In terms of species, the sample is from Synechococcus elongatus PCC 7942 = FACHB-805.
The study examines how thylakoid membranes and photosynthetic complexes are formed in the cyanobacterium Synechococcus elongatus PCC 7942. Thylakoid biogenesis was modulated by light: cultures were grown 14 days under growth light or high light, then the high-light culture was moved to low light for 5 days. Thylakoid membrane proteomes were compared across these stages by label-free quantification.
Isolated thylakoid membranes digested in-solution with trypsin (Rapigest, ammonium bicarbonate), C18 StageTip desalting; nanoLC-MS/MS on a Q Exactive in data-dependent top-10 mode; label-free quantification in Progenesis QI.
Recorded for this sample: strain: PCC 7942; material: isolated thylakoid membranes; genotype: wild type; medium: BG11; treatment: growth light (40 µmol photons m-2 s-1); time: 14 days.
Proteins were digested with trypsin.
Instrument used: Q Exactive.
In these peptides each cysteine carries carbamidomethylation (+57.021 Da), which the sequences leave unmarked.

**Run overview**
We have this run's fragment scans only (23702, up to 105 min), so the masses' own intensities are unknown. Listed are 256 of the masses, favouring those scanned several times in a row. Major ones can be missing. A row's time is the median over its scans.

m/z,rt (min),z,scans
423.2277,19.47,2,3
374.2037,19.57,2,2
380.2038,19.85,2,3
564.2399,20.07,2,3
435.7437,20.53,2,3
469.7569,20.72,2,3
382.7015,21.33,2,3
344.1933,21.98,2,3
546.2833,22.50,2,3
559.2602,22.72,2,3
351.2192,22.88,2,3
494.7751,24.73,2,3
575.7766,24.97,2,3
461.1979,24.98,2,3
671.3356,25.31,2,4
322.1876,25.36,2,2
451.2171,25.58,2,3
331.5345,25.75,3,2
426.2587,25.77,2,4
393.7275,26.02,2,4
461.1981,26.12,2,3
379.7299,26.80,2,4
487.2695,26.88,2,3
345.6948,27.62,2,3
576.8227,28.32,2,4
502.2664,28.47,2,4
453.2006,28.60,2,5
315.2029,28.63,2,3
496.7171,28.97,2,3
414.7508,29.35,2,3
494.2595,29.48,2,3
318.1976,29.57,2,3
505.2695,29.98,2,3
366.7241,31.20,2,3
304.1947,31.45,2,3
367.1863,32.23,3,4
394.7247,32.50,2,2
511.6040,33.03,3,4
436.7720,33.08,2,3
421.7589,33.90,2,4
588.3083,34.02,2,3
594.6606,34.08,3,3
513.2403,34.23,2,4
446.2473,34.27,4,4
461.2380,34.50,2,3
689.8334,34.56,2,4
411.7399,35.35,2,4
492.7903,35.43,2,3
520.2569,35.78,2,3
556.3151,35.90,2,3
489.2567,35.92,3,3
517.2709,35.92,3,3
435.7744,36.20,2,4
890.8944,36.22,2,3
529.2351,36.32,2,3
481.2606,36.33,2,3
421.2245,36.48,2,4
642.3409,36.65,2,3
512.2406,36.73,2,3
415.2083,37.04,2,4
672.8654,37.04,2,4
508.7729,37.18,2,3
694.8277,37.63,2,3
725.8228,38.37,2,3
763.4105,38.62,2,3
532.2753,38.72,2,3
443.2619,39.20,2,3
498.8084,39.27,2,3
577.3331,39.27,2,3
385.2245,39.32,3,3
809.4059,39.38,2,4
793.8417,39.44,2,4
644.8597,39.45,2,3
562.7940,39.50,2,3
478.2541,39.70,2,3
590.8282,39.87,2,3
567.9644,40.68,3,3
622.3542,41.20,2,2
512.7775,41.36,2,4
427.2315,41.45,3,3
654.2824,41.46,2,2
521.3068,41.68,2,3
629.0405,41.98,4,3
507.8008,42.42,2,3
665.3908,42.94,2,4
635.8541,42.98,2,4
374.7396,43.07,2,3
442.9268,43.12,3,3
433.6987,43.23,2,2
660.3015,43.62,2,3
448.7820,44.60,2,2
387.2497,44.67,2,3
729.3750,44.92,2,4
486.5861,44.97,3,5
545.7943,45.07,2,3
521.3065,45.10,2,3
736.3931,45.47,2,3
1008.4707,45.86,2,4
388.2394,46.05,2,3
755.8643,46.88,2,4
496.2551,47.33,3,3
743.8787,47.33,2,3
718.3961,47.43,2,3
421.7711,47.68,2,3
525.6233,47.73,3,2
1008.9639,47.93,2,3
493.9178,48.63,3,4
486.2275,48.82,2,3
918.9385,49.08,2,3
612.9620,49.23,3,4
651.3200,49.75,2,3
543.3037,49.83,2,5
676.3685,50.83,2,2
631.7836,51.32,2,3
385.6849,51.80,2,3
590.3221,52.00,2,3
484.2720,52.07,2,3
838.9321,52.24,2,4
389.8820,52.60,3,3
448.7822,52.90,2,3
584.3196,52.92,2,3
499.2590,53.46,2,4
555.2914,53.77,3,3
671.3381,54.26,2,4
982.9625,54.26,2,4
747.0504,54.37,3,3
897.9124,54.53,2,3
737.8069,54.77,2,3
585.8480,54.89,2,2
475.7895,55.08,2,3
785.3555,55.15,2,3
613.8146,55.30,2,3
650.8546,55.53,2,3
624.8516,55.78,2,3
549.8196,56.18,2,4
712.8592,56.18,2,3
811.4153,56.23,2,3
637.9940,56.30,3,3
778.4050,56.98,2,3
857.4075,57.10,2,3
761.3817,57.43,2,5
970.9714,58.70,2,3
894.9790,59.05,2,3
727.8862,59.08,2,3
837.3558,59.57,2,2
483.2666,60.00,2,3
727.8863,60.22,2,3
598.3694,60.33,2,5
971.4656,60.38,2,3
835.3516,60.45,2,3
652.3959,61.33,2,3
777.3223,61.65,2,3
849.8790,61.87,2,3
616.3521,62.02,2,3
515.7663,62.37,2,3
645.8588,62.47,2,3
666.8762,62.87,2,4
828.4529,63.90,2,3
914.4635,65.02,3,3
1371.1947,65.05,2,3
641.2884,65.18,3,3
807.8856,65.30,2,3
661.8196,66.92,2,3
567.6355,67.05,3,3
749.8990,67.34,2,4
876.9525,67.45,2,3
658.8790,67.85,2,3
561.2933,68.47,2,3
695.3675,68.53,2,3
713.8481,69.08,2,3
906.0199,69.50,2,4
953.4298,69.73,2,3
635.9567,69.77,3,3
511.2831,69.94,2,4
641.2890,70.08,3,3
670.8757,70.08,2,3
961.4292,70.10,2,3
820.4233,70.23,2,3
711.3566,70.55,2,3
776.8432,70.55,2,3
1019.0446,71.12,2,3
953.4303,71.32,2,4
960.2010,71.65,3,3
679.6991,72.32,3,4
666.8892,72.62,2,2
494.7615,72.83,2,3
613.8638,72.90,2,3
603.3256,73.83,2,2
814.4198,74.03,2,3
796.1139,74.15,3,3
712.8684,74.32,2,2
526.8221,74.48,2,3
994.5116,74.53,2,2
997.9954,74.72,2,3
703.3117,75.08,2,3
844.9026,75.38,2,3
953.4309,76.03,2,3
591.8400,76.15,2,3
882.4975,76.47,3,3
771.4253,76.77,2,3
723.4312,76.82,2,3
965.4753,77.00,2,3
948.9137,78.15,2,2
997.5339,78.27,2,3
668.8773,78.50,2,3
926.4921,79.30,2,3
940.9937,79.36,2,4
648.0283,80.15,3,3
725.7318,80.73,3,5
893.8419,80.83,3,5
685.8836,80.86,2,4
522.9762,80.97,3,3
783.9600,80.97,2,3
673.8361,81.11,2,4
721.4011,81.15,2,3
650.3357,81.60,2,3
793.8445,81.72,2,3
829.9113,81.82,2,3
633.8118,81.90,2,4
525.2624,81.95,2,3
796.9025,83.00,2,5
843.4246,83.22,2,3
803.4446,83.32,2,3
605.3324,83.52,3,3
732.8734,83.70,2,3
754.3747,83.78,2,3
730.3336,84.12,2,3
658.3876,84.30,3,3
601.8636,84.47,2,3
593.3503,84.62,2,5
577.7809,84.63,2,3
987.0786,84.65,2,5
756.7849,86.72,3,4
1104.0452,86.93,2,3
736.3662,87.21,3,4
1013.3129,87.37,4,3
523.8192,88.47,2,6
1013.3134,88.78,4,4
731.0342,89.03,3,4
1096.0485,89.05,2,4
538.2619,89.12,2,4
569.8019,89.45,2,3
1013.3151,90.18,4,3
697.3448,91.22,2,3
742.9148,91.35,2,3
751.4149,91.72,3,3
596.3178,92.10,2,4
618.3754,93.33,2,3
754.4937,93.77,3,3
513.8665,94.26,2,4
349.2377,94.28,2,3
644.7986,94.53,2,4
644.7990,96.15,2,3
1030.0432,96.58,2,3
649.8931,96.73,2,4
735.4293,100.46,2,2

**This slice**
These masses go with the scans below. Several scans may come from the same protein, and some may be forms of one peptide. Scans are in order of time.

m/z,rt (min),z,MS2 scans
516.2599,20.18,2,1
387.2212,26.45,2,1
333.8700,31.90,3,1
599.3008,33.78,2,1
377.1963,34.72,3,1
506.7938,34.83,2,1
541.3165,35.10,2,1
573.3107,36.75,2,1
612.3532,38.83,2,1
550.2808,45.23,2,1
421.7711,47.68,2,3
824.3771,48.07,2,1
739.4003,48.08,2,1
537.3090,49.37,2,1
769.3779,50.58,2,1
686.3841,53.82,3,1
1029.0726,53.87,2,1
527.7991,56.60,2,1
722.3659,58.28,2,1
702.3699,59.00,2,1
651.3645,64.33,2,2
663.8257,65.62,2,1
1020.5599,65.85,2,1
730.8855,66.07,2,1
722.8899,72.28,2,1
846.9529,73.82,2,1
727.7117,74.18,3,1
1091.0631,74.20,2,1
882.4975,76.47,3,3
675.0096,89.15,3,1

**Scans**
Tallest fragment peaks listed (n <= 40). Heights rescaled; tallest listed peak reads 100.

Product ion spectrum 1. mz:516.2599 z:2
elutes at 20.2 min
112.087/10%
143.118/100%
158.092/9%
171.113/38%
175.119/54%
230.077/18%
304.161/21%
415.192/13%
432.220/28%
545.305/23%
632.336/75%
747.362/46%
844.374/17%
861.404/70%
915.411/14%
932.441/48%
Candidate peptides:
* VANDSIQER	secure, 99%
Peak assignments:
a2: 143.12
y5: 632.34
y7: 861.40
y1: 175.12
y8: 932.44
y6: 747.36
b2: 171.11
y3: 432.22
y4: 545.31
y2: 304.16
internal-ND: 230.08
y7-NH3: 844.37
y8-NH3: 915.41
y3-NH3: 415.19
immonium R-NH3: 112.09
y1-NH3: 158.09

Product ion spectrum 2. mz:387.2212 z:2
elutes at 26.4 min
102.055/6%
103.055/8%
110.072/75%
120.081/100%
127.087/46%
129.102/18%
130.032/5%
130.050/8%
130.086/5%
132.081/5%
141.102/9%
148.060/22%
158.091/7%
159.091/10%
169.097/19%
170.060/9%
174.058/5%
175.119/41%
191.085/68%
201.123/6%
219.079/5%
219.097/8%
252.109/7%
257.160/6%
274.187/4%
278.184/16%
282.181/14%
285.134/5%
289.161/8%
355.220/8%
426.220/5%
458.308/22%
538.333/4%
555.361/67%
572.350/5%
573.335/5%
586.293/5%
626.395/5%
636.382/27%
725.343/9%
Candidate peptides:
* M(ox)APALVR	secure, 99%
Peak assignments:
a2: 191.09
y5: 555.36
y1: 175.12
y4: 458.31
y5++: 278.18
internal-PAL: 282.18
precursor-CH4SO++: 355.22
y1-NH3: 158.09
y2-NH3: 257.16
b2: 219.08
y6: 626.40
y5-NH3: 538.33
y2: 274.19

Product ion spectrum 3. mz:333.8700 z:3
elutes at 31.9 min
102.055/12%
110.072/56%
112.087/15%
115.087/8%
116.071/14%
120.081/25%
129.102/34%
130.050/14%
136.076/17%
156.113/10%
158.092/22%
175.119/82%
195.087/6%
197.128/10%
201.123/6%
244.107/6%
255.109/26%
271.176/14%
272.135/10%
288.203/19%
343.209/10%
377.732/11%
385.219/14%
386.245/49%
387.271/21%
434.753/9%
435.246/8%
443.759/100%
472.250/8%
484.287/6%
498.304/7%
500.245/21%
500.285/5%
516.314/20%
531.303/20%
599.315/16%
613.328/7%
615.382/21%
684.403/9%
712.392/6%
Candidate peptides:
* ERIEAILR	uncertain, 40%
* EELARLLR	outside chance, 15%
The fragments do not clearly separate these candidates.
Peak assignments under the best match:
y1: 175.12
y1-NH3: 158.09
y2: 288.20
b5: 599.32
immonium R-NH3: 112.09
y2-NH3: 271.18
a1: 102.06
a6: 684.40
b6: 712.39

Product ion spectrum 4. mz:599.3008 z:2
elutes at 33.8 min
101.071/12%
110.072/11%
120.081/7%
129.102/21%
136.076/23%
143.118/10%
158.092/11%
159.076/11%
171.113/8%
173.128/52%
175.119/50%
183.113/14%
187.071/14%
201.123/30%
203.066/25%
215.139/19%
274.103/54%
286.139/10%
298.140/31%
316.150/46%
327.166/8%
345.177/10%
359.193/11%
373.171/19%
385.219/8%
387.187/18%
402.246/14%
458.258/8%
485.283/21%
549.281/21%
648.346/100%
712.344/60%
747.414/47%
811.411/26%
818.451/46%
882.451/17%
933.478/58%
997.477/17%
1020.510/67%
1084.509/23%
Candidate peptides:
* ISDAVYM(ox)QVR	secure, 99%
Peak assignments:
y5-CH4SO: 648.35
y9-CH4SO: 1020.51
y5: 712.34
y8-CH4SO: 933.48
internal-SDA: 274.10
a2: 173.13
y1: 175.12
y6-CH4SO: 747.41
y7-CH4SO: 818.45
b3: 316.15
b3-H2O: 298.14
b2: 201.12
y6: 811.41
internal-SD: 203.07
y9: 1084.51
immonium Y: 136.08
y4-CH4SO: 485.28
y4: 549.28
internal-SDAV: 373.17
b4: 387.19
y8: 997.48
y7: 882.45
internal-DA: 187.07
y3: 402.25
b2-H2O: 183.11
immonium Q: 101.07
internal-DA-CO: 159.08
a4: 359.19
y1-NH3: 158.09
internal-AV-CO: 143.12
internal-DAV: 286.14
y3-NH3: 385.22
internal-AV: 171.11

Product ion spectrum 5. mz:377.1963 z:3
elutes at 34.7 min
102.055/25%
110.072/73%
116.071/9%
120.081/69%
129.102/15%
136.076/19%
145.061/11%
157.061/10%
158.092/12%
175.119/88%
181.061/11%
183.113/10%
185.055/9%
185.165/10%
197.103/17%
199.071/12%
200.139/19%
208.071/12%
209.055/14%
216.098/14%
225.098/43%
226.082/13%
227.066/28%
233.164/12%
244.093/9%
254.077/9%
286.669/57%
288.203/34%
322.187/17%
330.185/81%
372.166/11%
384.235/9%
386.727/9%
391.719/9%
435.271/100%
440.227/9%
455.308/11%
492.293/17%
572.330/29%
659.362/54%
Candidate peptides:
* NENISHFIR	secure, 99%
Peak assignments:
y3: 435.27
y1: 175.12
y5++: 330.19
immonium H: 110.07
immonium F: 120.08
y4++: 286.67
y5: 659.36
internal-SH: 225.10
y2: 288.20
y4: 572.33
b2-NH3: 227.07
immonium E: 102.06
internal-SH-CO: 197.10
a2: 216.10
b2-H2O: 226.08
y1-NH3: 158.09
internal-SHF: 372.17
y6++: 386.73
b2: 244.09

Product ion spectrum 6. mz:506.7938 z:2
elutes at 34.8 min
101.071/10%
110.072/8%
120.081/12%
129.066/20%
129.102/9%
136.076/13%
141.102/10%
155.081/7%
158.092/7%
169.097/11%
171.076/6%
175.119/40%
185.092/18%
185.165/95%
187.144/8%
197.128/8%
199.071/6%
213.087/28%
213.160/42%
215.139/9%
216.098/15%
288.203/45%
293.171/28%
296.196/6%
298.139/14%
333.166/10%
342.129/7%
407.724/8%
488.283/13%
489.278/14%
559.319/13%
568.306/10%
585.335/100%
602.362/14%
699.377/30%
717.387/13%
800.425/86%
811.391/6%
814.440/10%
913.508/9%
Candidate peptides:
* VLTNPAEIR	secure, 99%
Peak assignments:
y5: 585.34
a2: 185.17
y7: 800.43
y2: 288.20
b2: 213.16
y1: 175.12
y6: 699.38
y5++: 293.17
internal-TN: 216.10
internal-PAE: 298.14
y4: 488.28
internal-PA: 169.10
y5-NH3: 568.31
internal-PA-CO: 141.10
internal-LT: 215.14
y8: 913.51
internal-LT-H2O: 197.13
internal-LT-CO: 187.14
y1-NH3: 158.09
b3-H2O: 296.20

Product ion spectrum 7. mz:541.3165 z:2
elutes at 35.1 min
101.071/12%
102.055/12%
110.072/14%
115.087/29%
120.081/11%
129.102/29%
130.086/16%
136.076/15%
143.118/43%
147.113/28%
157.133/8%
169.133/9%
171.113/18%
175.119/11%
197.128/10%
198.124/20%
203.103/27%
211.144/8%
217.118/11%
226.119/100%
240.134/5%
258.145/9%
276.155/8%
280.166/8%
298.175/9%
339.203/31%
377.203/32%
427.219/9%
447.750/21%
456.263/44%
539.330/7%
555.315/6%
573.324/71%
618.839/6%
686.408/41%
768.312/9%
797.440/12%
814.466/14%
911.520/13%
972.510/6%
Candidate peptides:
* VAPQLPVTEK	secure, 99%
Peak assignments:
internal-PQ: 226.12
y5: 573.32
y8++: 456.26
a2: 143.12
y6: 686.41
y3: 377.20
internal-PQL: 339.20
y1-H2O: 129.10
y1: 147.11
y8-NH3++: 447.75
internal-PQ-CO: 198.12
b2: 171.11
y1-NH3: 130.09
y7: 814.47
y8: 911.52
y7-NH3: 797.44
immonium E: 102.06
immonium Q: 101.07
internal-PV: 197.13
internal-PV-CO: 169.13
y2-H2O: 258.15
internal-PVT: 298.18
internal-PVTE: 427.22
y2: 276.16
internal-LP: 211.14
internal-PVT-H2O: 280.17
y5-H2O: 555.32

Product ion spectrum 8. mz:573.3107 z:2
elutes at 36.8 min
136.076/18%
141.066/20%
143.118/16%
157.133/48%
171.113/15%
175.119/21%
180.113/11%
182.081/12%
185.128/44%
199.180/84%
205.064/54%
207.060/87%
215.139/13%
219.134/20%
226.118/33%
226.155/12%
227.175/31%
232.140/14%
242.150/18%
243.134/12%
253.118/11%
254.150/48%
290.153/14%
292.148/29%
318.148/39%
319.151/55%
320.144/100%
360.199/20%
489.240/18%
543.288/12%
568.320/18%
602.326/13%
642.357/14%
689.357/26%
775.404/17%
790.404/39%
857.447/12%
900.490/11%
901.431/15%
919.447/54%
Candidate peptides:
* LLETSLEQGR	secure, 99%
Peak assignments:
a2: 199.18
y8: 919.45
y7: 790.40
b2: 227.18
y6: 689.36
y1: 175.12
y3: 360.20
y4: 489.24
y8-H2O: 901.43
y2: 232.14
y5: 602.33

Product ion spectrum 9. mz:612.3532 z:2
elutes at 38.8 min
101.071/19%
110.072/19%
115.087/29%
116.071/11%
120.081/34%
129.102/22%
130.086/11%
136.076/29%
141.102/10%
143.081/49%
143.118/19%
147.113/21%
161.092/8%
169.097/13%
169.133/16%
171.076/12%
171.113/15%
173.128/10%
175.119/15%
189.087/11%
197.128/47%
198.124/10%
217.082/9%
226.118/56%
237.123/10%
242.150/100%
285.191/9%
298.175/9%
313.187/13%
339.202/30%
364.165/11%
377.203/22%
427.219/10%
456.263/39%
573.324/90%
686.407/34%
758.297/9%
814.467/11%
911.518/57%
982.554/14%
Relative to scan 7, this peptide measures about 142.07 Da heavier. Shared peaks include scan 7's y1, y3, y5, y6, y7, y8 and y8++. Moved by the same mass: that scan's b2 to 313.19 (b4 here).
Candidate peptides:
* AAVAPQLPVTEK	secure, 99%
Peak assignments:
b3: 242.15
y5: 573.32
y8: 911.52
internal-PQ: 226.12
b2: 143.08
internal-PV: 197.13
y8++: 456.26
y6: 686.41
internal-PQL: 339.20
a2: 115.09
y1-H2O: 129.10
y3: 377.20
y1: 147.11
immonium Q: 101.07
internal-AV-CO: 143.12
internal-PV-CO: 169.13
internal-AV: 171.11
y9: 982.55
internal-AP: 169.10
b4: 313.19
y1-NH3: 130.09
y7: 814.47
internal-PVTE: 427.22
internal-PQ-CO: 198.12
internal-AP-CO: 141.10
a4: 285.19
internal-PVT: 298.18

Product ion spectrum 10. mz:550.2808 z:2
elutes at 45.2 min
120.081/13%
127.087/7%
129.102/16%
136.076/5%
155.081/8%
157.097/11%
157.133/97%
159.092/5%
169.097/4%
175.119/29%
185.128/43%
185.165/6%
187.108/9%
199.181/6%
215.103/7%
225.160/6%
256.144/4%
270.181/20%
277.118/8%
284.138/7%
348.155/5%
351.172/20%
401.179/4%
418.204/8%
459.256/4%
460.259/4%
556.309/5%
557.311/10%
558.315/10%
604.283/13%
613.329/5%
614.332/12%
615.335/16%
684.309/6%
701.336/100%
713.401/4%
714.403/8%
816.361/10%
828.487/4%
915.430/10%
Candidate peptides:
* AIVDPWQDR	secure, 99%
Peak assignments:
y5: 701.34
a2: 157.13
b2: 185.13
y1: 175.12
y5++: 351.17
y4: 604.28
y6: 816.36
y7: 915.43
internal-VD-CO: 187.11
y3: 418.20
internal-PW: 284.14
internal-VD: 215.10
y5-NH3: 684.31
immonium W: 159.09
y3-NH3: 401.18
internal-PW-CO: 256.14

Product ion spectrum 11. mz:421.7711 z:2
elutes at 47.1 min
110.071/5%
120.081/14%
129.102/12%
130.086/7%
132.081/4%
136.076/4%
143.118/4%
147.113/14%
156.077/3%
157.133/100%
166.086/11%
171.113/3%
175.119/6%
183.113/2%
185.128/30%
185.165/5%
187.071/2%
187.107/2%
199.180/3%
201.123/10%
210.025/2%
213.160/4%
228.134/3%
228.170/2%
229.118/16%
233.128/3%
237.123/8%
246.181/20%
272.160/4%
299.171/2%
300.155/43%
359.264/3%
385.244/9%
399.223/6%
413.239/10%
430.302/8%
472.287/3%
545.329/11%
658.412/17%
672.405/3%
Candidate peptides:
* AIIDAIVK	secure, 99%
Peak assignments:
a2: 157.13
internal-IDA: 300.16
b2: 185.13
y2: 246.18
y6: 658.41
internal-ID: 229.12
y1: 147.11
y1-H2O: 129.10
y5: 545.33
internal-ID-CO: 201.12
b4: 413.24
a4: 385.24
y4: 430.30
y1-NH3: 130.09
internal-DAIV: 399.22
internal-IV-CO: 185.17
internal-IV: 213.16
y3: 359.26
y2-H2O: 228.17
internal-DA: 187.07

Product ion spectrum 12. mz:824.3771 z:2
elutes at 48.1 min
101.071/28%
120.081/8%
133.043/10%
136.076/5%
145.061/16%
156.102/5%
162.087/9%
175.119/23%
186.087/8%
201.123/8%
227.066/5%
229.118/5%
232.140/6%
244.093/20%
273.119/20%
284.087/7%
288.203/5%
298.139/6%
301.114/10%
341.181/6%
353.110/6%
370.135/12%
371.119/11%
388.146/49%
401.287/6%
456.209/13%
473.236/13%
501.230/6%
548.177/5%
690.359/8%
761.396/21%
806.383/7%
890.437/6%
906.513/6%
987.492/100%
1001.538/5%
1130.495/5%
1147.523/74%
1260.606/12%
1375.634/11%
Candidate peptides:
* SGQDICPEACEILR	secure, 99%
Peak assignments:
y8: 987.49
y9: 1147.52
b4: 388.15
immonium Q: 101.07
y1: 175.12
y6: 761.40
internal-QD: 244.09
b3: 273.12
b2: 145.06
a5: 473.24
y10: 1260.61
b4-H2O: 370.14
y11: 1375.63
b4-NH3: 371.12
internal-GQD: 301.11
immonium C(cam): 133.04
y5: 690.36
internal-DI-CO: 201.12
internal-GQ: 186.09
b5: 501.23
y7: 890.44
y3: 401.29
internal-PEA: 298.14
y2: 288.20
y9-NH3: 1130.50
internal-DI: 229.12

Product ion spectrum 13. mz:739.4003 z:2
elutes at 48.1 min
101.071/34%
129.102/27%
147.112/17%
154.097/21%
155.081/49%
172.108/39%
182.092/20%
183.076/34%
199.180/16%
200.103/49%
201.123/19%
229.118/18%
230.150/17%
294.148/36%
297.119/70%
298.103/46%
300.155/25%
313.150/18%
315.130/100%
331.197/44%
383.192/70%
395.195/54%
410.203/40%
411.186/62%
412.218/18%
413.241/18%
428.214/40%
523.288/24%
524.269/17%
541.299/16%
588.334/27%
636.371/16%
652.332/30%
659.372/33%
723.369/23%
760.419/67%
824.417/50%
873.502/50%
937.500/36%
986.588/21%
Candidate peptides:
* QADLLITAGTVTM(ox)K	secure, 99%
Peak assignments:
b3: 315.13
b3-H2O: 297.12
y8-CH4SO: 760.42
b4-NH3: 411.19
y3: 395.20
y8: 824.42
y9-CH4SO: 873.50
b2: 200.10
b3-NH3: 298.10
y3-CH4SO: 331.20
b4: 428.21
b4-H2O: 410.20
a2: 172.11
y9: 937.50
y2: 294.15
a1: 101.07
b2-NH3: 183.08
y7-CH4SO: 659.37
y6: 652.33
y6-CH4SO: 588.33
y1-H2O: 129.10
internal-ADL: 300.16
b5-H2O: 523.29
y7: 723.37
y10-CH4SO: 986.59
b2-H2O: 182.09
internal-TV: 201.12
internal-ADLL: 413.24
internal-DL: 229.12
y1: 147.11
b5-NH3: 524.27
y2-CH4SO: 230.15
b5: 541.30
b6-H2O: 636.37

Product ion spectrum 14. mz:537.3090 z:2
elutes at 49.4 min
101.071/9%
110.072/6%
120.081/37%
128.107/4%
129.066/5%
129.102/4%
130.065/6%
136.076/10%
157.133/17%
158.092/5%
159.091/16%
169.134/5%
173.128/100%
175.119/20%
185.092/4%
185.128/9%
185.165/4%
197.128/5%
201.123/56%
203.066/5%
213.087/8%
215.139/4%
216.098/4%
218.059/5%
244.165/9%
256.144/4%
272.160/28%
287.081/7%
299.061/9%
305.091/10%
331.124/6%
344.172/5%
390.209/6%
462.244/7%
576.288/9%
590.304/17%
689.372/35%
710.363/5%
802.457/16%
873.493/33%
Candidate peptides:
* SLAIVQTWR	secure, 99%
Peak assignments:
a2: 173.13
b2: 201.12
y5: 689.37
y7: 873.49
b3: 272.16
y1: 175.12
y4: 590.30
internal-LA-CO: 157.13
y6: 802.46
immonium W: 159.09
immonium Q: 101.07
internal-LA: 185.13
a3: 244.17
y3: 462.24
y1-NH3: 158.09
y2-NH3: 344.17

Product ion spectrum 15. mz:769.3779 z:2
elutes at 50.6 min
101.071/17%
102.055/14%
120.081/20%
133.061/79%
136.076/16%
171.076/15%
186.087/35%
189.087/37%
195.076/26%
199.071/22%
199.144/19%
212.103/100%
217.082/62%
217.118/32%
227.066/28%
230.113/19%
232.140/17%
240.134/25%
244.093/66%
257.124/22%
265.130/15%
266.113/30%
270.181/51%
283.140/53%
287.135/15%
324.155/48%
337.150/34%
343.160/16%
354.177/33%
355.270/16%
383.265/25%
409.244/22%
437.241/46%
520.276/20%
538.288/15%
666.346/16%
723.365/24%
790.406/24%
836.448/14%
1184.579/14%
Candidate peptides:
* NPAAPPEITQGLSEN	probable, 85%
Peak assignments:
b2: 212.10
y1: 133.06
y2-H2O: 244.09
b3: 283.14
internal-PPE: 324.16
internal-PPEI: 437.24
b4-NH3: 337.15
b4: 354.18
b3-NH3: 266.11
b2-NH3: 195.08
internal-PAA: 240.13
b8: 790.41
immonium Q: 101.07
internal-PPEITQ: 666.35
internal-PPEIT: 538.29
internal-TQG: 287.14
b3-H2O: 265.13
y11: 1184.58
immonium E: 102.06

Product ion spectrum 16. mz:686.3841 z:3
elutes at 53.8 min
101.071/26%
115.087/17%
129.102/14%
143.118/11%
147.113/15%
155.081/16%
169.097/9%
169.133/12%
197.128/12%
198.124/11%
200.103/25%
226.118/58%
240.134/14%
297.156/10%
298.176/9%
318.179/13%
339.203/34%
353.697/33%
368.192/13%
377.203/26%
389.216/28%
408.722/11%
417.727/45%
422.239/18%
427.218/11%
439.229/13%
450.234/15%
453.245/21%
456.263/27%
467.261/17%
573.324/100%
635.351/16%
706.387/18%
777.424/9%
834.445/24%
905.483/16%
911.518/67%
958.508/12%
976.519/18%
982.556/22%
Compared with scan 9, this peptide measures about 833.44 Da heavier. The peaks in common include that scan's y1, y3, y5, y8, y8++ and y9. Shifted by that mass: scan 9's b2 to 976.52 (b12 here).
Candidate peptides:
* QAGPLPAAAGAAVAPQLPVTEK	secure, 99%
Peak assignments:
y5: 573.32
y8: 911.52
internal-PQ: 226.12
internal-PQL: 339.20
y8++: 456.26
y3: 377.20
a1: 101.07
b2: 200.10
b10: 834.45
y9: 982.56
b8: 706.39
b12: 976.52
b5: 467.26
b7: 635.35
internal-GP: 155.08
b11: 905.48
y1: 147.11
b5-NH3: 450.23
internal-PAA: 240.13
y1-H2O: 129.10
internal-PAAAGA: 439.23
internal-PAAAG: 368.19
internal-PV-CO: 169.13
b12-H2O: 958.51
internal-PV: 197.13
internal-PVTE: 427.22
internal-PQ-CO: 198.12
internal-APQ: 297.16
internal-PA: 169.10
internal-PVT: 298.18
b9: 777.42

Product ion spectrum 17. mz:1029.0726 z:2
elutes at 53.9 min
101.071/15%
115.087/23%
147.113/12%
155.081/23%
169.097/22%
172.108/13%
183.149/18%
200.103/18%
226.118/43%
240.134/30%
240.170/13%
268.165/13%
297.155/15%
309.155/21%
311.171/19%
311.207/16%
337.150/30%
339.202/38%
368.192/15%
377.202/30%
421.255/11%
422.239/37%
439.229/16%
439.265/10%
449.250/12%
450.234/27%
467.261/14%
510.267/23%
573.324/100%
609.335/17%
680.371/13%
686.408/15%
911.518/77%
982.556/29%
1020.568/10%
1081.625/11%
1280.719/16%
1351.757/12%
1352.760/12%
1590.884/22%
The same neutral mass as scan 16, at another charge and at about the same time. The peaks in common include scan 16's b2, b5, y1, y3, y5, y8 and y9.
Candidate peptides:
* QAGPLPAAAGAAVAPQLPVTEK	secure, 99%
Peak assignments:
y5: 573.32
y8: 911.52
internal-PQ: 226.12
internal-PQL: 339.20
y3: 377.20
internal-PAA: 240.13
b4-NH3: 337.15
y9: 982.56
b5-NH3: 450.23
internal-GP: 155.08
internal-PA: 169.10
y17: 1590.88
internal-PAAA: 311.17
b2: 200.10
internal-PAAAGA: 439.23
y13: 1280.72
y6: 686.41
a1: 101.07
internal-APQ: 297.16
internal-PAAAG: 368.19
b5: 467.26
a2: 172.11
internal-GPL: 268.17
y1: 147.11
y14 13C: 1352.76
b5-H2O: 449.25
y14: 1351.76
y10: 1081.63
a5: 439.27
precursor-NH3++: 1020.57

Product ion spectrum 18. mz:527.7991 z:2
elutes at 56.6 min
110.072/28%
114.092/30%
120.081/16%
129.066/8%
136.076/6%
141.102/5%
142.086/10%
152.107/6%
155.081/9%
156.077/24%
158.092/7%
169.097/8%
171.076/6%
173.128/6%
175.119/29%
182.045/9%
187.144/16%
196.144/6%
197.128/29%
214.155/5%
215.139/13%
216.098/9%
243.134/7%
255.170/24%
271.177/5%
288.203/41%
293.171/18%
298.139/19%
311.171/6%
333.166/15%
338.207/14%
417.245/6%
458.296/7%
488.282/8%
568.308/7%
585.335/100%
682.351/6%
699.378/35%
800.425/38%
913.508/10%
Relative to scan 6, the neutral mass is about 42.01 Da heavier. The peaks in common include scan 6's y1, y2, y4, y5, y5++, y6, y7 and y8. Shifted by that mass: scan 6's b2 to 255.17.
Candidate peptides:
* (ac)-VLTNPAEIR	secure, 99%
Peak assignments:
y5: 585.34
y2: 288.20
y7: 800.43
y6: 699.38
a1: 114.09
internal-LT-H2O: 197.13
y1: 175.12
b2: 255.17
internal-PAE: 298.14
y5++: 293.17
internal-LT-CO: 187.14
b3-H2O: 338.21
internal-LT: 215.14
y8: 913.51
b1: 142.09
internal-TN: 216.10
internal-PA: 169.10
y4: 488.28
y1-NH3: 158.09
internal-EI: 243.13
y5-NH3: 568.31
y6-NH3: 682.35
y3: 417.25
y2-NH3: 271.18
internal-PA-CO: 141.10

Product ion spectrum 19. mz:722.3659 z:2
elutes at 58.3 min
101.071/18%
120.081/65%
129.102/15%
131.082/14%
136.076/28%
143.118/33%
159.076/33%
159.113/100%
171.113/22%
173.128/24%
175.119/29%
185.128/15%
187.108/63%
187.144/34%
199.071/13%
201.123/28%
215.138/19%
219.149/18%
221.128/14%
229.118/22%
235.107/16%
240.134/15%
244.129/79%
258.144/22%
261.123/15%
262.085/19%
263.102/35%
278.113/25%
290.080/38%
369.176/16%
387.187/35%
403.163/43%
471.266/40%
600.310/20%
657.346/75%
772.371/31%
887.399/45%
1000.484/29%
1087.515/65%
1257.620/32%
Candidate peptides:
* SVGLSLDDWGPAAR	secure, 99%
Peak assignments:
a2: 159.11
b3: 244.13
y6: 657.35
y10: 1087.52
b2: 187.11
y8: 887.40
y5: 471.27
internal-GL-CO: 143.12
y12: 1257.62
y7: 772.37
y1: 175.12
y9: 1000.48
internal-LS: 201.12
internal-LS-CO: 173.13
internal-GL: 171.11
internal-LD: 229.12
internal-GLS: 258.14
internal-PAA: 240.13

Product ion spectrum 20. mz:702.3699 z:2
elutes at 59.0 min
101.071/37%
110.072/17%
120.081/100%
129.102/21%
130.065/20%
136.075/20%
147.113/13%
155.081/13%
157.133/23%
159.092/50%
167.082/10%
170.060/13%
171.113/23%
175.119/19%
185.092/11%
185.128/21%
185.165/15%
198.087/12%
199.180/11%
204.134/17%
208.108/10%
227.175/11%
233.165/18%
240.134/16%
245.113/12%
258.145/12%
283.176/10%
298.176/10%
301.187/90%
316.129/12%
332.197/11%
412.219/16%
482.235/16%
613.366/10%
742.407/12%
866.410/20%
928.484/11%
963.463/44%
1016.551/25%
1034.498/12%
Candidate peptides:
* IGSAFWELAQPGK	secure, 99%
Peak assignments:
immonium F: 120.08
y3: 301.19
immonium W: 159.09
immonium Q: 101.07
b2: 171.11
internal-LA-CO: 157.13
internal-LA: 185.13
y1-H2O: 129.10
y2: 204.13
b3-H2O: 240.13
y4-NH3: 412.22
y1: 147.11
internal-PG: 155.08
internal-WE: 316.13
b3: 258.15
y7: 742.41
y8: 928.48
y3-H2O: 283.18
y6: 613.37

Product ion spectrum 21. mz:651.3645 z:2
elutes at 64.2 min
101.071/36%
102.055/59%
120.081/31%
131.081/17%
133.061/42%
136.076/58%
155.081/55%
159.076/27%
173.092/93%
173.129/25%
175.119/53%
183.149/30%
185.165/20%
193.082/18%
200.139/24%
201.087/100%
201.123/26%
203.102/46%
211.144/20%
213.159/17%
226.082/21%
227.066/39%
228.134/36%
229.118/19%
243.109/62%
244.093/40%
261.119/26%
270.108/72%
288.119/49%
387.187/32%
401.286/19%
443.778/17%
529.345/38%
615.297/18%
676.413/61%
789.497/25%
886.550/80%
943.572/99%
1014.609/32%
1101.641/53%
Candidate peptides:
* AESAGPLFQLLR	secure, 99%
Peak assignments:
b2: 201.09
y8: 943.57
a2: 173.09
y7: 886.55
b3-H2O: 270.11
y5: 676.41
immonium E: 102.06
internal-GP: 155.08
y10: 1101.64
y1: 175.12
b3: 288.12
y4: 529.35
immonium Q: 101.07
y9: 1014.61
immonium F: 120.08
internal-PL-CO: 183.15
internal-SA: 159.08
y6: 789.50
internal-PL: 211.14
y3: 401.29
internal-SA-CO: 131.08
y7++: 443.78

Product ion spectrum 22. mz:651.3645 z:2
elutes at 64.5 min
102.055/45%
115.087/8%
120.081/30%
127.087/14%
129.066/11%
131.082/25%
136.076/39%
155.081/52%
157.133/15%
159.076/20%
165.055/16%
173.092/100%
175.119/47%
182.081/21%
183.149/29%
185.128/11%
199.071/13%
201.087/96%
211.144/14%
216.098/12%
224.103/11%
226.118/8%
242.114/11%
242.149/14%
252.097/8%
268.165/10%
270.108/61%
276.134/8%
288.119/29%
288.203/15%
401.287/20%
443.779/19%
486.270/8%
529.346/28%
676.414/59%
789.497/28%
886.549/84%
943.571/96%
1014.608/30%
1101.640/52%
The same precursor as scan 21 and at about the same time. The peaks in common include that scan's y4, y5, y6, y7, y7++, y8, y9 and y10.
Candidate peptides:
* AESAGPLFQLLR	secure, 99%
Peak assignments:
a2: 173.09
y8: 943.57
b2: 201.09
y7: 886.55
b3-H2O: 270.11
y5: 676.41
y10: 1101.64
internal-GP: 155.08
y1: 175.12
immonium E: 102.06
y9: 1014.61
immonium F: 120.08
internal-PL-CO: 183.15
b3: 288.12
y4: 529.35
y6: 789.50
internal-SA-CO: 131.08
internal-SA: 159.08
y3: 401.29
y7++: 443.78
y2: 288.20
internal-PL: 211.14
internal-QL: 242.15
internal-GP-CO: 127.09
internal-SAG: 216.10
internal-AG: 129.07
internal-GPL: 268.17
internal-PLFQ: 486.27
internal-AGP: 226.12
internal-FQ: 276.13

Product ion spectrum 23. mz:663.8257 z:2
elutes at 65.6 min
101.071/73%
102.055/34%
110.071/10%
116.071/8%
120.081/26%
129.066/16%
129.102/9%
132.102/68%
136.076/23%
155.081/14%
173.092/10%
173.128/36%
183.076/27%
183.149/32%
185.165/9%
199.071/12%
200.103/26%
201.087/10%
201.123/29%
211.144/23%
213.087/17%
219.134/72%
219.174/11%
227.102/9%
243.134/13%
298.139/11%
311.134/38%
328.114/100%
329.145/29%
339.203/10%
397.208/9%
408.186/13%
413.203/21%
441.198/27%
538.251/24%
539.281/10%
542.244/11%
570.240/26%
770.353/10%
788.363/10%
Candidate peptides:
* EAQPLPDDLESL	probable, 90%
Peak assignments:
internal-PDD: 328.11
immonium Q: 101.07
y2: 219.13
y1: 132.10
b3-H2O: 311.13
a1: 102.06
b3: 329.15
y2-H2O: 201.12
b2-H2O: 183.08
internal-LPDD: 441.20
internal-PDDLE: 570.24
internal-PLPDD: 538.25
b4-H2O: 408.19
b2: 201.09
y7: 788.36
b5: 539.28
internal-QPL: 339.20
a2: 173.09
y7-H2O: 770.35

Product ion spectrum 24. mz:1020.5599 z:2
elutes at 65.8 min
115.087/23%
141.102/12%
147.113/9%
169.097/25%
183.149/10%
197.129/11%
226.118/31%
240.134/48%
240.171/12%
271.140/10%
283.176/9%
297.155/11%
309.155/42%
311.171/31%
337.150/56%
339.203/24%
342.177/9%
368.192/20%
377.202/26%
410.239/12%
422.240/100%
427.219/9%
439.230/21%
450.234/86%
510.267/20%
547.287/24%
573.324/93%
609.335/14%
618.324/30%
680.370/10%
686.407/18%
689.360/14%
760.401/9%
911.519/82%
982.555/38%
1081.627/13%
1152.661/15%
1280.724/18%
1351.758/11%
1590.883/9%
Against scan 16, the neutral mass is about 17.03 Da lighter. The peaks in common include scan 16's y1, y3, y5, y8 and y9. Shifted by that mass: scan 16's b5 to 450.23, b7 to 618.32, b8 to 689.36, b9 to 760.40.
Candidate peptides:
* (pyro)-QAGPLPAAAGAAVAPQLPVTEK	secure, 99%
Peak assignments:
a5: 422.24
y5: 573.32
b5: 450.23
y8: 911.52
b4: 337.15
internal-PAA: 240.13
a4: 309.16
y9: 982.56
internal-PQ: 226.12
internal-PAAA: 311.17
b7: 618.32
y3: 377.20
internal-PA: 169.10
internal-PQL: 339.20
b6: 547.29
internal-PAAAGA: 439.23
internal-PAAAG: 368.19
y13: 1280.72
y6: 686.41
y11: 1152.66
b8: 689.36
y10: 1081.63
internal-PA-CO: 141.10
internal-APQL: 410.24
internal-PV: 197.13
y14: 1351.76
internal-APQ: 297.16
internal-AAAG: 271.14
y17: 1590.88
internal-PVTE: 427.22
y1: 147.11
b9: 760.40

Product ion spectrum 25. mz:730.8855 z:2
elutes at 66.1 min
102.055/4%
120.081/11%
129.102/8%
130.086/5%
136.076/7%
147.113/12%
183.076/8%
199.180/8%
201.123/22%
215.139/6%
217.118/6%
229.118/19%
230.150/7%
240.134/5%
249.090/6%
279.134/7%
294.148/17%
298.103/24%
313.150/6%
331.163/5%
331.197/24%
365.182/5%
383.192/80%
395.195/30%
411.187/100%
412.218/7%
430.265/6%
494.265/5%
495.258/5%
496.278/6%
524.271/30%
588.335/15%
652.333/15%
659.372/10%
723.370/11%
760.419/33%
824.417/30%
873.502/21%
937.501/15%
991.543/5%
Compared with scan 13, the neutral mass is about 17.03 Da lighter. The peaks in common include that scan's y1, y2, y3, y6, y7, y8 and y9. Shifted by that mass: scan 13's b2 to 183.08, b3 to 298.10, b4 to 411.19, b5 to 524.27.
Candidate peptides:
* (pyro)-QADLLITAGTVTM(ox)K	secure, 99%
Peak assignments:
b4: 411.19
a4: 383.19
y8-CH4SO: 760.42
b5: 524.27
y8: 824.42
y3: 395.20
b3: 298.10
y3-CH4SO: 331.20
internal-TV: 201.12
y9-CH4SO: 873.50
internal-DL: 229.12
y2: 294.15
y6-CH4SO: 588.34
y6: 652.33
y9: 937.50
y1: 147.11
y7: 723.37
y7-CH4SO: 659.37
y1-H2O: 129.10
b2: 183.08
y2-CH4SO: 230.15
a5: 496.28
internal-IT: 215.14
y4-CH4SO: 430.27
internal-TM(ox): 249.09
y4: 494.27
y1-NH3: 130.09
internal-TAGT: 331.16

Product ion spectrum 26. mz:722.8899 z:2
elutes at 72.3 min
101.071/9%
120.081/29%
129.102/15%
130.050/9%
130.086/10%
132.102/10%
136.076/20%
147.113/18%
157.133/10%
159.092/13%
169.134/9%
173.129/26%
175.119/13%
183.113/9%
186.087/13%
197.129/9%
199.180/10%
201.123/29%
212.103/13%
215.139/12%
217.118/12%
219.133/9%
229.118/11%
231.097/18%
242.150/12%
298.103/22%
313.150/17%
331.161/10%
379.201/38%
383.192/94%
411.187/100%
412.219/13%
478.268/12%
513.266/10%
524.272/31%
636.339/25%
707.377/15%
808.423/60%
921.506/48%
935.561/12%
Relative to scan 25, the neutral mass is about 15.99 Da lighter. Recurring here: scan 25's b3, b4, b5 and y1. Moved by the same mass: that scan's y3 to 379.20, y4 to 478.27, y6 to 636.34, y7 to 707.38, y8 to 808.42.
Candidate peptides:
* (pyro)-QADLLITAGTVTMK	secure, 99%
Peak assignments:
b4: 411.19
a4: 383.19
y8: 808.42
y9: 921.51
y3: 379.20
b5: 524.27
internal-TV: 201.12
internal-TV-CO: 173.13
y6: 636.34
b3: 298.10
y1: 147.11
y1-H2O: 129.10
y7: 707.38
y4: 478.27
internal-IT: 215.14
internal-DL: 229.12
y1-NH3: 130.09
internal-TAGT: 331.16
internal-TV-H2O: 183.11
internal-IT-H2O: 197.13
immonium Q: 101.07

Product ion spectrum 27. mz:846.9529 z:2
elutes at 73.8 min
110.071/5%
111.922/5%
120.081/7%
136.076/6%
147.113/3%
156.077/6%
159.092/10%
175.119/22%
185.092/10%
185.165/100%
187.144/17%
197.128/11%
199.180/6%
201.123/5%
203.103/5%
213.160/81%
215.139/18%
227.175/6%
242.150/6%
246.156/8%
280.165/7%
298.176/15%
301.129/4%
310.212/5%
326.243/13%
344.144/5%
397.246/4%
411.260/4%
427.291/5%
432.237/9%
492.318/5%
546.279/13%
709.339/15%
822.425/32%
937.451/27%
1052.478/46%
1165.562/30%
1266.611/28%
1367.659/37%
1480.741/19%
Candidate peptides:
* VILTTLDDLYNWAR	secure, 99%
Peak assignments:
a2: 185.17
b2: 213.16
y8: 1052.48
y11: 1367.66
y6: 822.43
y9: 1165.56
y10: 1266.61
y7: 937.45
y1: 175.12
y12: 1480.74
internal-LT: 215.14
internal-LT-CO: 187.14
y5: 709.34
y4: 546.28
b3: 326.24
internal-LT-H2O: 197.13
immonium W: 159.09
internal-TT-H2O: 185.09
y3: 432.24
y2: 246.16
internal-IL: 227.18
immonium Y: 136.08
internal-IL-CO: 199.18
internal-LDD: 344.14
internal-TT: 203.10
b4: 427.29
internal-NW: 301.13

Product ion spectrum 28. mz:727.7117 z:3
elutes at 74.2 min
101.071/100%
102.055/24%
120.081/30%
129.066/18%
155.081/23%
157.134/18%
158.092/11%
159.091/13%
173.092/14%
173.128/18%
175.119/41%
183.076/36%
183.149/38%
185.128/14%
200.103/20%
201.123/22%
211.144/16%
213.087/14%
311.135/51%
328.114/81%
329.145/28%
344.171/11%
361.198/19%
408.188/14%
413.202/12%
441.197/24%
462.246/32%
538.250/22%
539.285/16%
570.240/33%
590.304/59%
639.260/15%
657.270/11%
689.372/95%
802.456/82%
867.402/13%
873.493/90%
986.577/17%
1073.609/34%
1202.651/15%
Compared with scan 23, this peptide measures about 854.48 Da heavier. The peaks in common include that scan's b3 and b5. Shifted by that mass: scan 23's y1 to 986.58 (y8 here), y2 to 1073.61 (y9 here).
Candidate peptides:
* EAQPLPDDLESLAIVQTWR	secure, 99%
Peak assignments:
immonium Q: 101.07
y5: 689.37
y7: 873.49
y6: 802.46
internal-PDD: 328.11
y4: 590.30
b3-H2O: 311.14
y1: 175.12
internal-PL-CO: 183.15
b2-H2O: 183.08
y9: 1073.61
internal-PDDLE: 570.24
y3: 462.25
b3: 329.15
a1: 102.06
internal-LPDD: 441.20
internal-PLPDD: 538.25
internal-SL: 201.12
internal-AQ: 200.10
y2: 361.20
internal-LA-CO: 157.13
internal-SL-CO: 173.13
y8: 986.58
b5: 539.29
internal-PL: 211.14
y10: 1202.65
b4-H2O: 408.19
internal-PD: 213.09
a2: 173.09
internal-LA: 185.13
immonium W: 159.09
internal-PDDLES: 657.27
y2-NH3: 344.17
y1-NH3: 158.09

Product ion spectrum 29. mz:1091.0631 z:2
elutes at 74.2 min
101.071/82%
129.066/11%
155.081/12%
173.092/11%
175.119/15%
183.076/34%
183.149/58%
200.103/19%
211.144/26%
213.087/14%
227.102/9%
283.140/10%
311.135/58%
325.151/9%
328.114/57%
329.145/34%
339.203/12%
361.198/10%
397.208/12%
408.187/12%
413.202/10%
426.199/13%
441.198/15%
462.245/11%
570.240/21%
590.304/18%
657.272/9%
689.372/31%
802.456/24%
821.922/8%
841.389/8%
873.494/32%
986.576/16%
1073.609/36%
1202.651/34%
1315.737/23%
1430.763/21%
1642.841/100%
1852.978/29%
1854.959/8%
The same neutral mass as scan 28, at another charge and at about the same time. Shared peaks include that scan's y3, y4, y5, y6, y7, y8, y9 and y10.
Candidate peptides:
* EAQPLPDDLESLAIVQTWR	secure, 99%
Peak assignments:
y14: 1642.84
immonium Q: 101.07
b3-H2O: 311.14
internal-PL-CO: 183.15
internal-PDD: 328.11
y9: 1073.61
b2-H2O: 183.08
b3: 329.15
y10: 1202.65
y7: 873.49
y5: 689.37
y16: 1852.98
internal-PL: 211.14
y6: 802.46
y11: 1315.74
y12: 1430.76
internal-PDDLE: 570.24
internal-AQ: 200.10
y4: 590.30
y8: 986.58
internal-LPDD: 441.20
y1: 175.12
internal-PD: 213.09
b4: 426.20
b4-H2O: 408.19
internal-QPL: 339.20
a2: 173.09
y3: 462.25
y2: 361.20
internal-PDDLES: 657.27
y14++: 821.92

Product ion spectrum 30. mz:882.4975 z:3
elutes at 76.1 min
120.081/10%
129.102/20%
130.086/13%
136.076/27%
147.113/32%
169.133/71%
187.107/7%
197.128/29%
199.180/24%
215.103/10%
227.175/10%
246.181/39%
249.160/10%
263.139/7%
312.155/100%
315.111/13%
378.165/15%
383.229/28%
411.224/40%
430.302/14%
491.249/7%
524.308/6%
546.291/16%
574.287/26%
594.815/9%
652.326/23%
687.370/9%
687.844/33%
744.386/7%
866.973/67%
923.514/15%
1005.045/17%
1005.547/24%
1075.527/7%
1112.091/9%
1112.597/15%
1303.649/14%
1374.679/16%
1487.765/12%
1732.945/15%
Compared with scan 11, this peptide measures about 1802.94 Da heavier. The peaks in common include scan 11's y1, y2 and y4.
Candidate peptides:
* LLPVDVYIPGCPPRPEAIIDAIVK	probable, 90%
Peak assignments:
internal-PVD: 312.16
y16++: 866.97
internal-PVDV: 411.22
y2: 246.18
y1: 147.11
immonium Y: 136.08
internal-PVDVY: 574.29
y18++ 13C: 1005.55
a2: 199.18
y1-H2O: 129.10
y18++: 1005.05
internal-DVY: 378.17
y20++ 13C: 1112.60
y17++: 923.51
y16: 1732.95
y4: 430.30
y1-NH3: 130.09
internal-PGC: 315.11
b2: 227.18
internal-PVDVYI: 687.37
y20++: 1112.09
internal-DVYI: 491.25
internal-PEAII: 524.31

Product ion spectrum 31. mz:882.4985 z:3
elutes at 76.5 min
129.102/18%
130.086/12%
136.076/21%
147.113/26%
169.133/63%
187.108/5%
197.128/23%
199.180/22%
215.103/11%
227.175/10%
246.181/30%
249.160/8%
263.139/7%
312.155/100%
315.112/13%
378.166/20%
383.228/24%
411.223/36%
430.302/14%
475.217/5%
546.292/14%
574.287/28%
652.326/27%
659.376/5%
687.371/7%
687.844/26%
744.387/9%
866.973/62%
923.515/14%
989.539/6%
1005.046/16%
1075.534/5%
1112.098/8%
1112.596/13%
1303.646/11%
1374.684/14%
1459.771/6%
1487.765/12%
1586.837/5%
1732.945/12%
Same precursor as scan 30 and at about the same time. Shared peaks include that scan's y1, y2, y4, y16, y16++, y17++, y18++ and y20++.
Candidate peptides:
* LLPVDVYIPGCPPRPEAIIDAIVK	probable, 90%
Peak assignments:
internal-PVD: 312.16
y16++: 866.97
internal-PVDV: 411.22
y2: 246.18
internal-PVDVY: 574.29
y1: 147.11
a2: 199.18
immonium Y: 136.08
internal-DVY: 378.17
y1-H2O: 129.10
y18++: 1005.05
y4: 430.30
y17++: 923.52
y20++ 13C: 1112.60
internal-PGC: 315.11
y1-NH3: 130.09
y16: 1732.95
b2: 227.18
y20++: 1112.10
internal-PVDVYI: 687.37

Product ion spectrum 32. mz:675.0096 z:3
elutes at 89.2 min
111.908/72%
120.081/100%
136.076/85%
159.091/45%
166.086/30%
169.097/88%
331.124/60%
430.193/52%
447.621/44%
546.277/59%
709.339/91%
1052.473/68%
Relative to scan 27, this peptide measures about 330.12 Da heavier. The peaks in common include that scan's y4, y5 and y8.
Candidate peptides:
* SENVILTTLDDLYNWAR	probable, 90%
Peak assignments:
y5: 709.34
immonium Y: 136.08
y8: 1052.47
b3: 331.12
y4: 546.28
b4: 430.19
immonium W: 159.09

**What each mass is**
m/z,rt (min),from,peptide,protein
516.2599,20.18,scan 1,VANDSIQER,ndhK
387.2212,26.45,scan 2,M(ox)APALVR,ndhK
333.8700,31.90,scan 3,ERIEAILR (only a guess),-
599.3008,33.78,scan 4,ISDAVYM(ox)QVR,Tic20 family protein (Q31RU5)
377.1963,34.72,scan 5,NENISHFIR,Tic20 family protein (Q31RU5)
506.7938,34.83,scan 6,VLTNPAEIR,ndhK
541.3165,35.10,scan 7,VAPQLPVTEK,ndhK
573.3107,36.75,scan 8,LLETSLEQGR,Probable anion transporting ATPase (Q31LF4)
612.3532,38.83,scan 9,AAVAPQLPVTEK,ndhK
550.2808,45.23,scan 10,AIVDPWQDR,Methyltransferase type 11 domain-containing protein (Q31QZ1)
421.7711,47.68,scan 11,AIIDAIVK,ndhK
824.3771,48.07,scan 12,SGQDICPEACEILR,Methyltransferase type 11 domain-containing protein (Q31QZ1)
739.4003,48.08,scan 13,QADLLITAGTVTM(ox)K,ndhK
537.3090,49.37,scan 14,SLAIVQTWR,Methyltransferase type 11 domain-containing protein (Q31QZ1)
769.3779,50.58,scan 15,NPAAPPEITQGLSEN,ndhK
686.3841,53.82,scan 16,QAGPLPAAAGAAVAPQLPVTEK,ndhK
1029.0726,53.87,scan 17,QAGPLPAAAGAAVAPQLPVTEK,ndhK
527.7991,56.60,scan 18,(ac)-VLTNPAEIR,ndhK
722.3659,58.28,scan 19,SVGLSLDDWGPAAR,Probable anion transporting ATPase (Q31LF4)
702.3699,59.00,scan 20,IGSAFWELAQPGK,Methyltransferase type 11 domain-containing protein (Q31QZ1)
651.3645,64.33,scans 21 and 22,AESAGPLFQLLR,Methyltransferase type 11 domain-containing protein (Q31QZ1)
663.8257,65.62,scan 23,EAQPLPDDLESL,Methyltransferase type 11 domain-containing protein (Q31QZ1)
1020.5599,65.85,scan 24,(pyro)-QAGPLPAAAGAAVAPQLPVTEK,ndhK
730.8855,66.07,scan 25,(pyro)-QADLLITAGTVTM(ox)K,ndhK
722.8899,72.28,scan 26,(pyro)-QADLLITAGTVTMK,ndhK
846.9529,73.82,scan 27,VILTTLDDLYNWAR,ndhK
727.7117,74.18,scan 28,EAQPLPDDLESLAIVQTWR,Methyltransferase type 11 domain-containing protein (Q31QZ1)
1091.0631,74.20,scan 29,EAQPLPDDLESLAIVQTWR,Methyltransferase type 11 domain-containing protein (Q31QZ1)
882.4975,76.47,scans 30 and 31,LLPVDVYIPGCPPRPEAIIDAIVK,ndhK
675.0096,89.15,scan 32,SENVILTTLDDLYNWAR,ndhK

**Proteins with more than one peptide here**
- Scans 1, 2, 6, 7, 9, 11, 13, 15, 16, 17, 18, 24, 25, 26, 27, 30, 31 and 32: 12 peptides of NAD(P)H-quinone oxidoreductase subunit K (ndhK, Q31P08). These scans cover residues 2-39, 80-100, 138-161, 166-174 and 208-229 of its 235 residues.
- Scans 4 and 5: 2 peptides of Tic20 family protein (Synpcc7942_0192, Q31RU5). These scans cover residues 74-82 and 149-158 of its 158 residues.
- Scans 8 and 19: 2 peptides of Probable anion transporting ATPase (Synpcc7942_2085, Q31LF4). These scans cover residues 181-204 of its 358 residues.
- Scans 10, 12, 14, 20, 21, 22, 23, 28 and 29: 7 peptides of Methyltransferase type 11 domain-containing protein (Synpcc7942_0496, Q31QZ1). These scans cover residues 2-10, 25-43, 51-63, 89-102 and 212-223 of its 229 residues.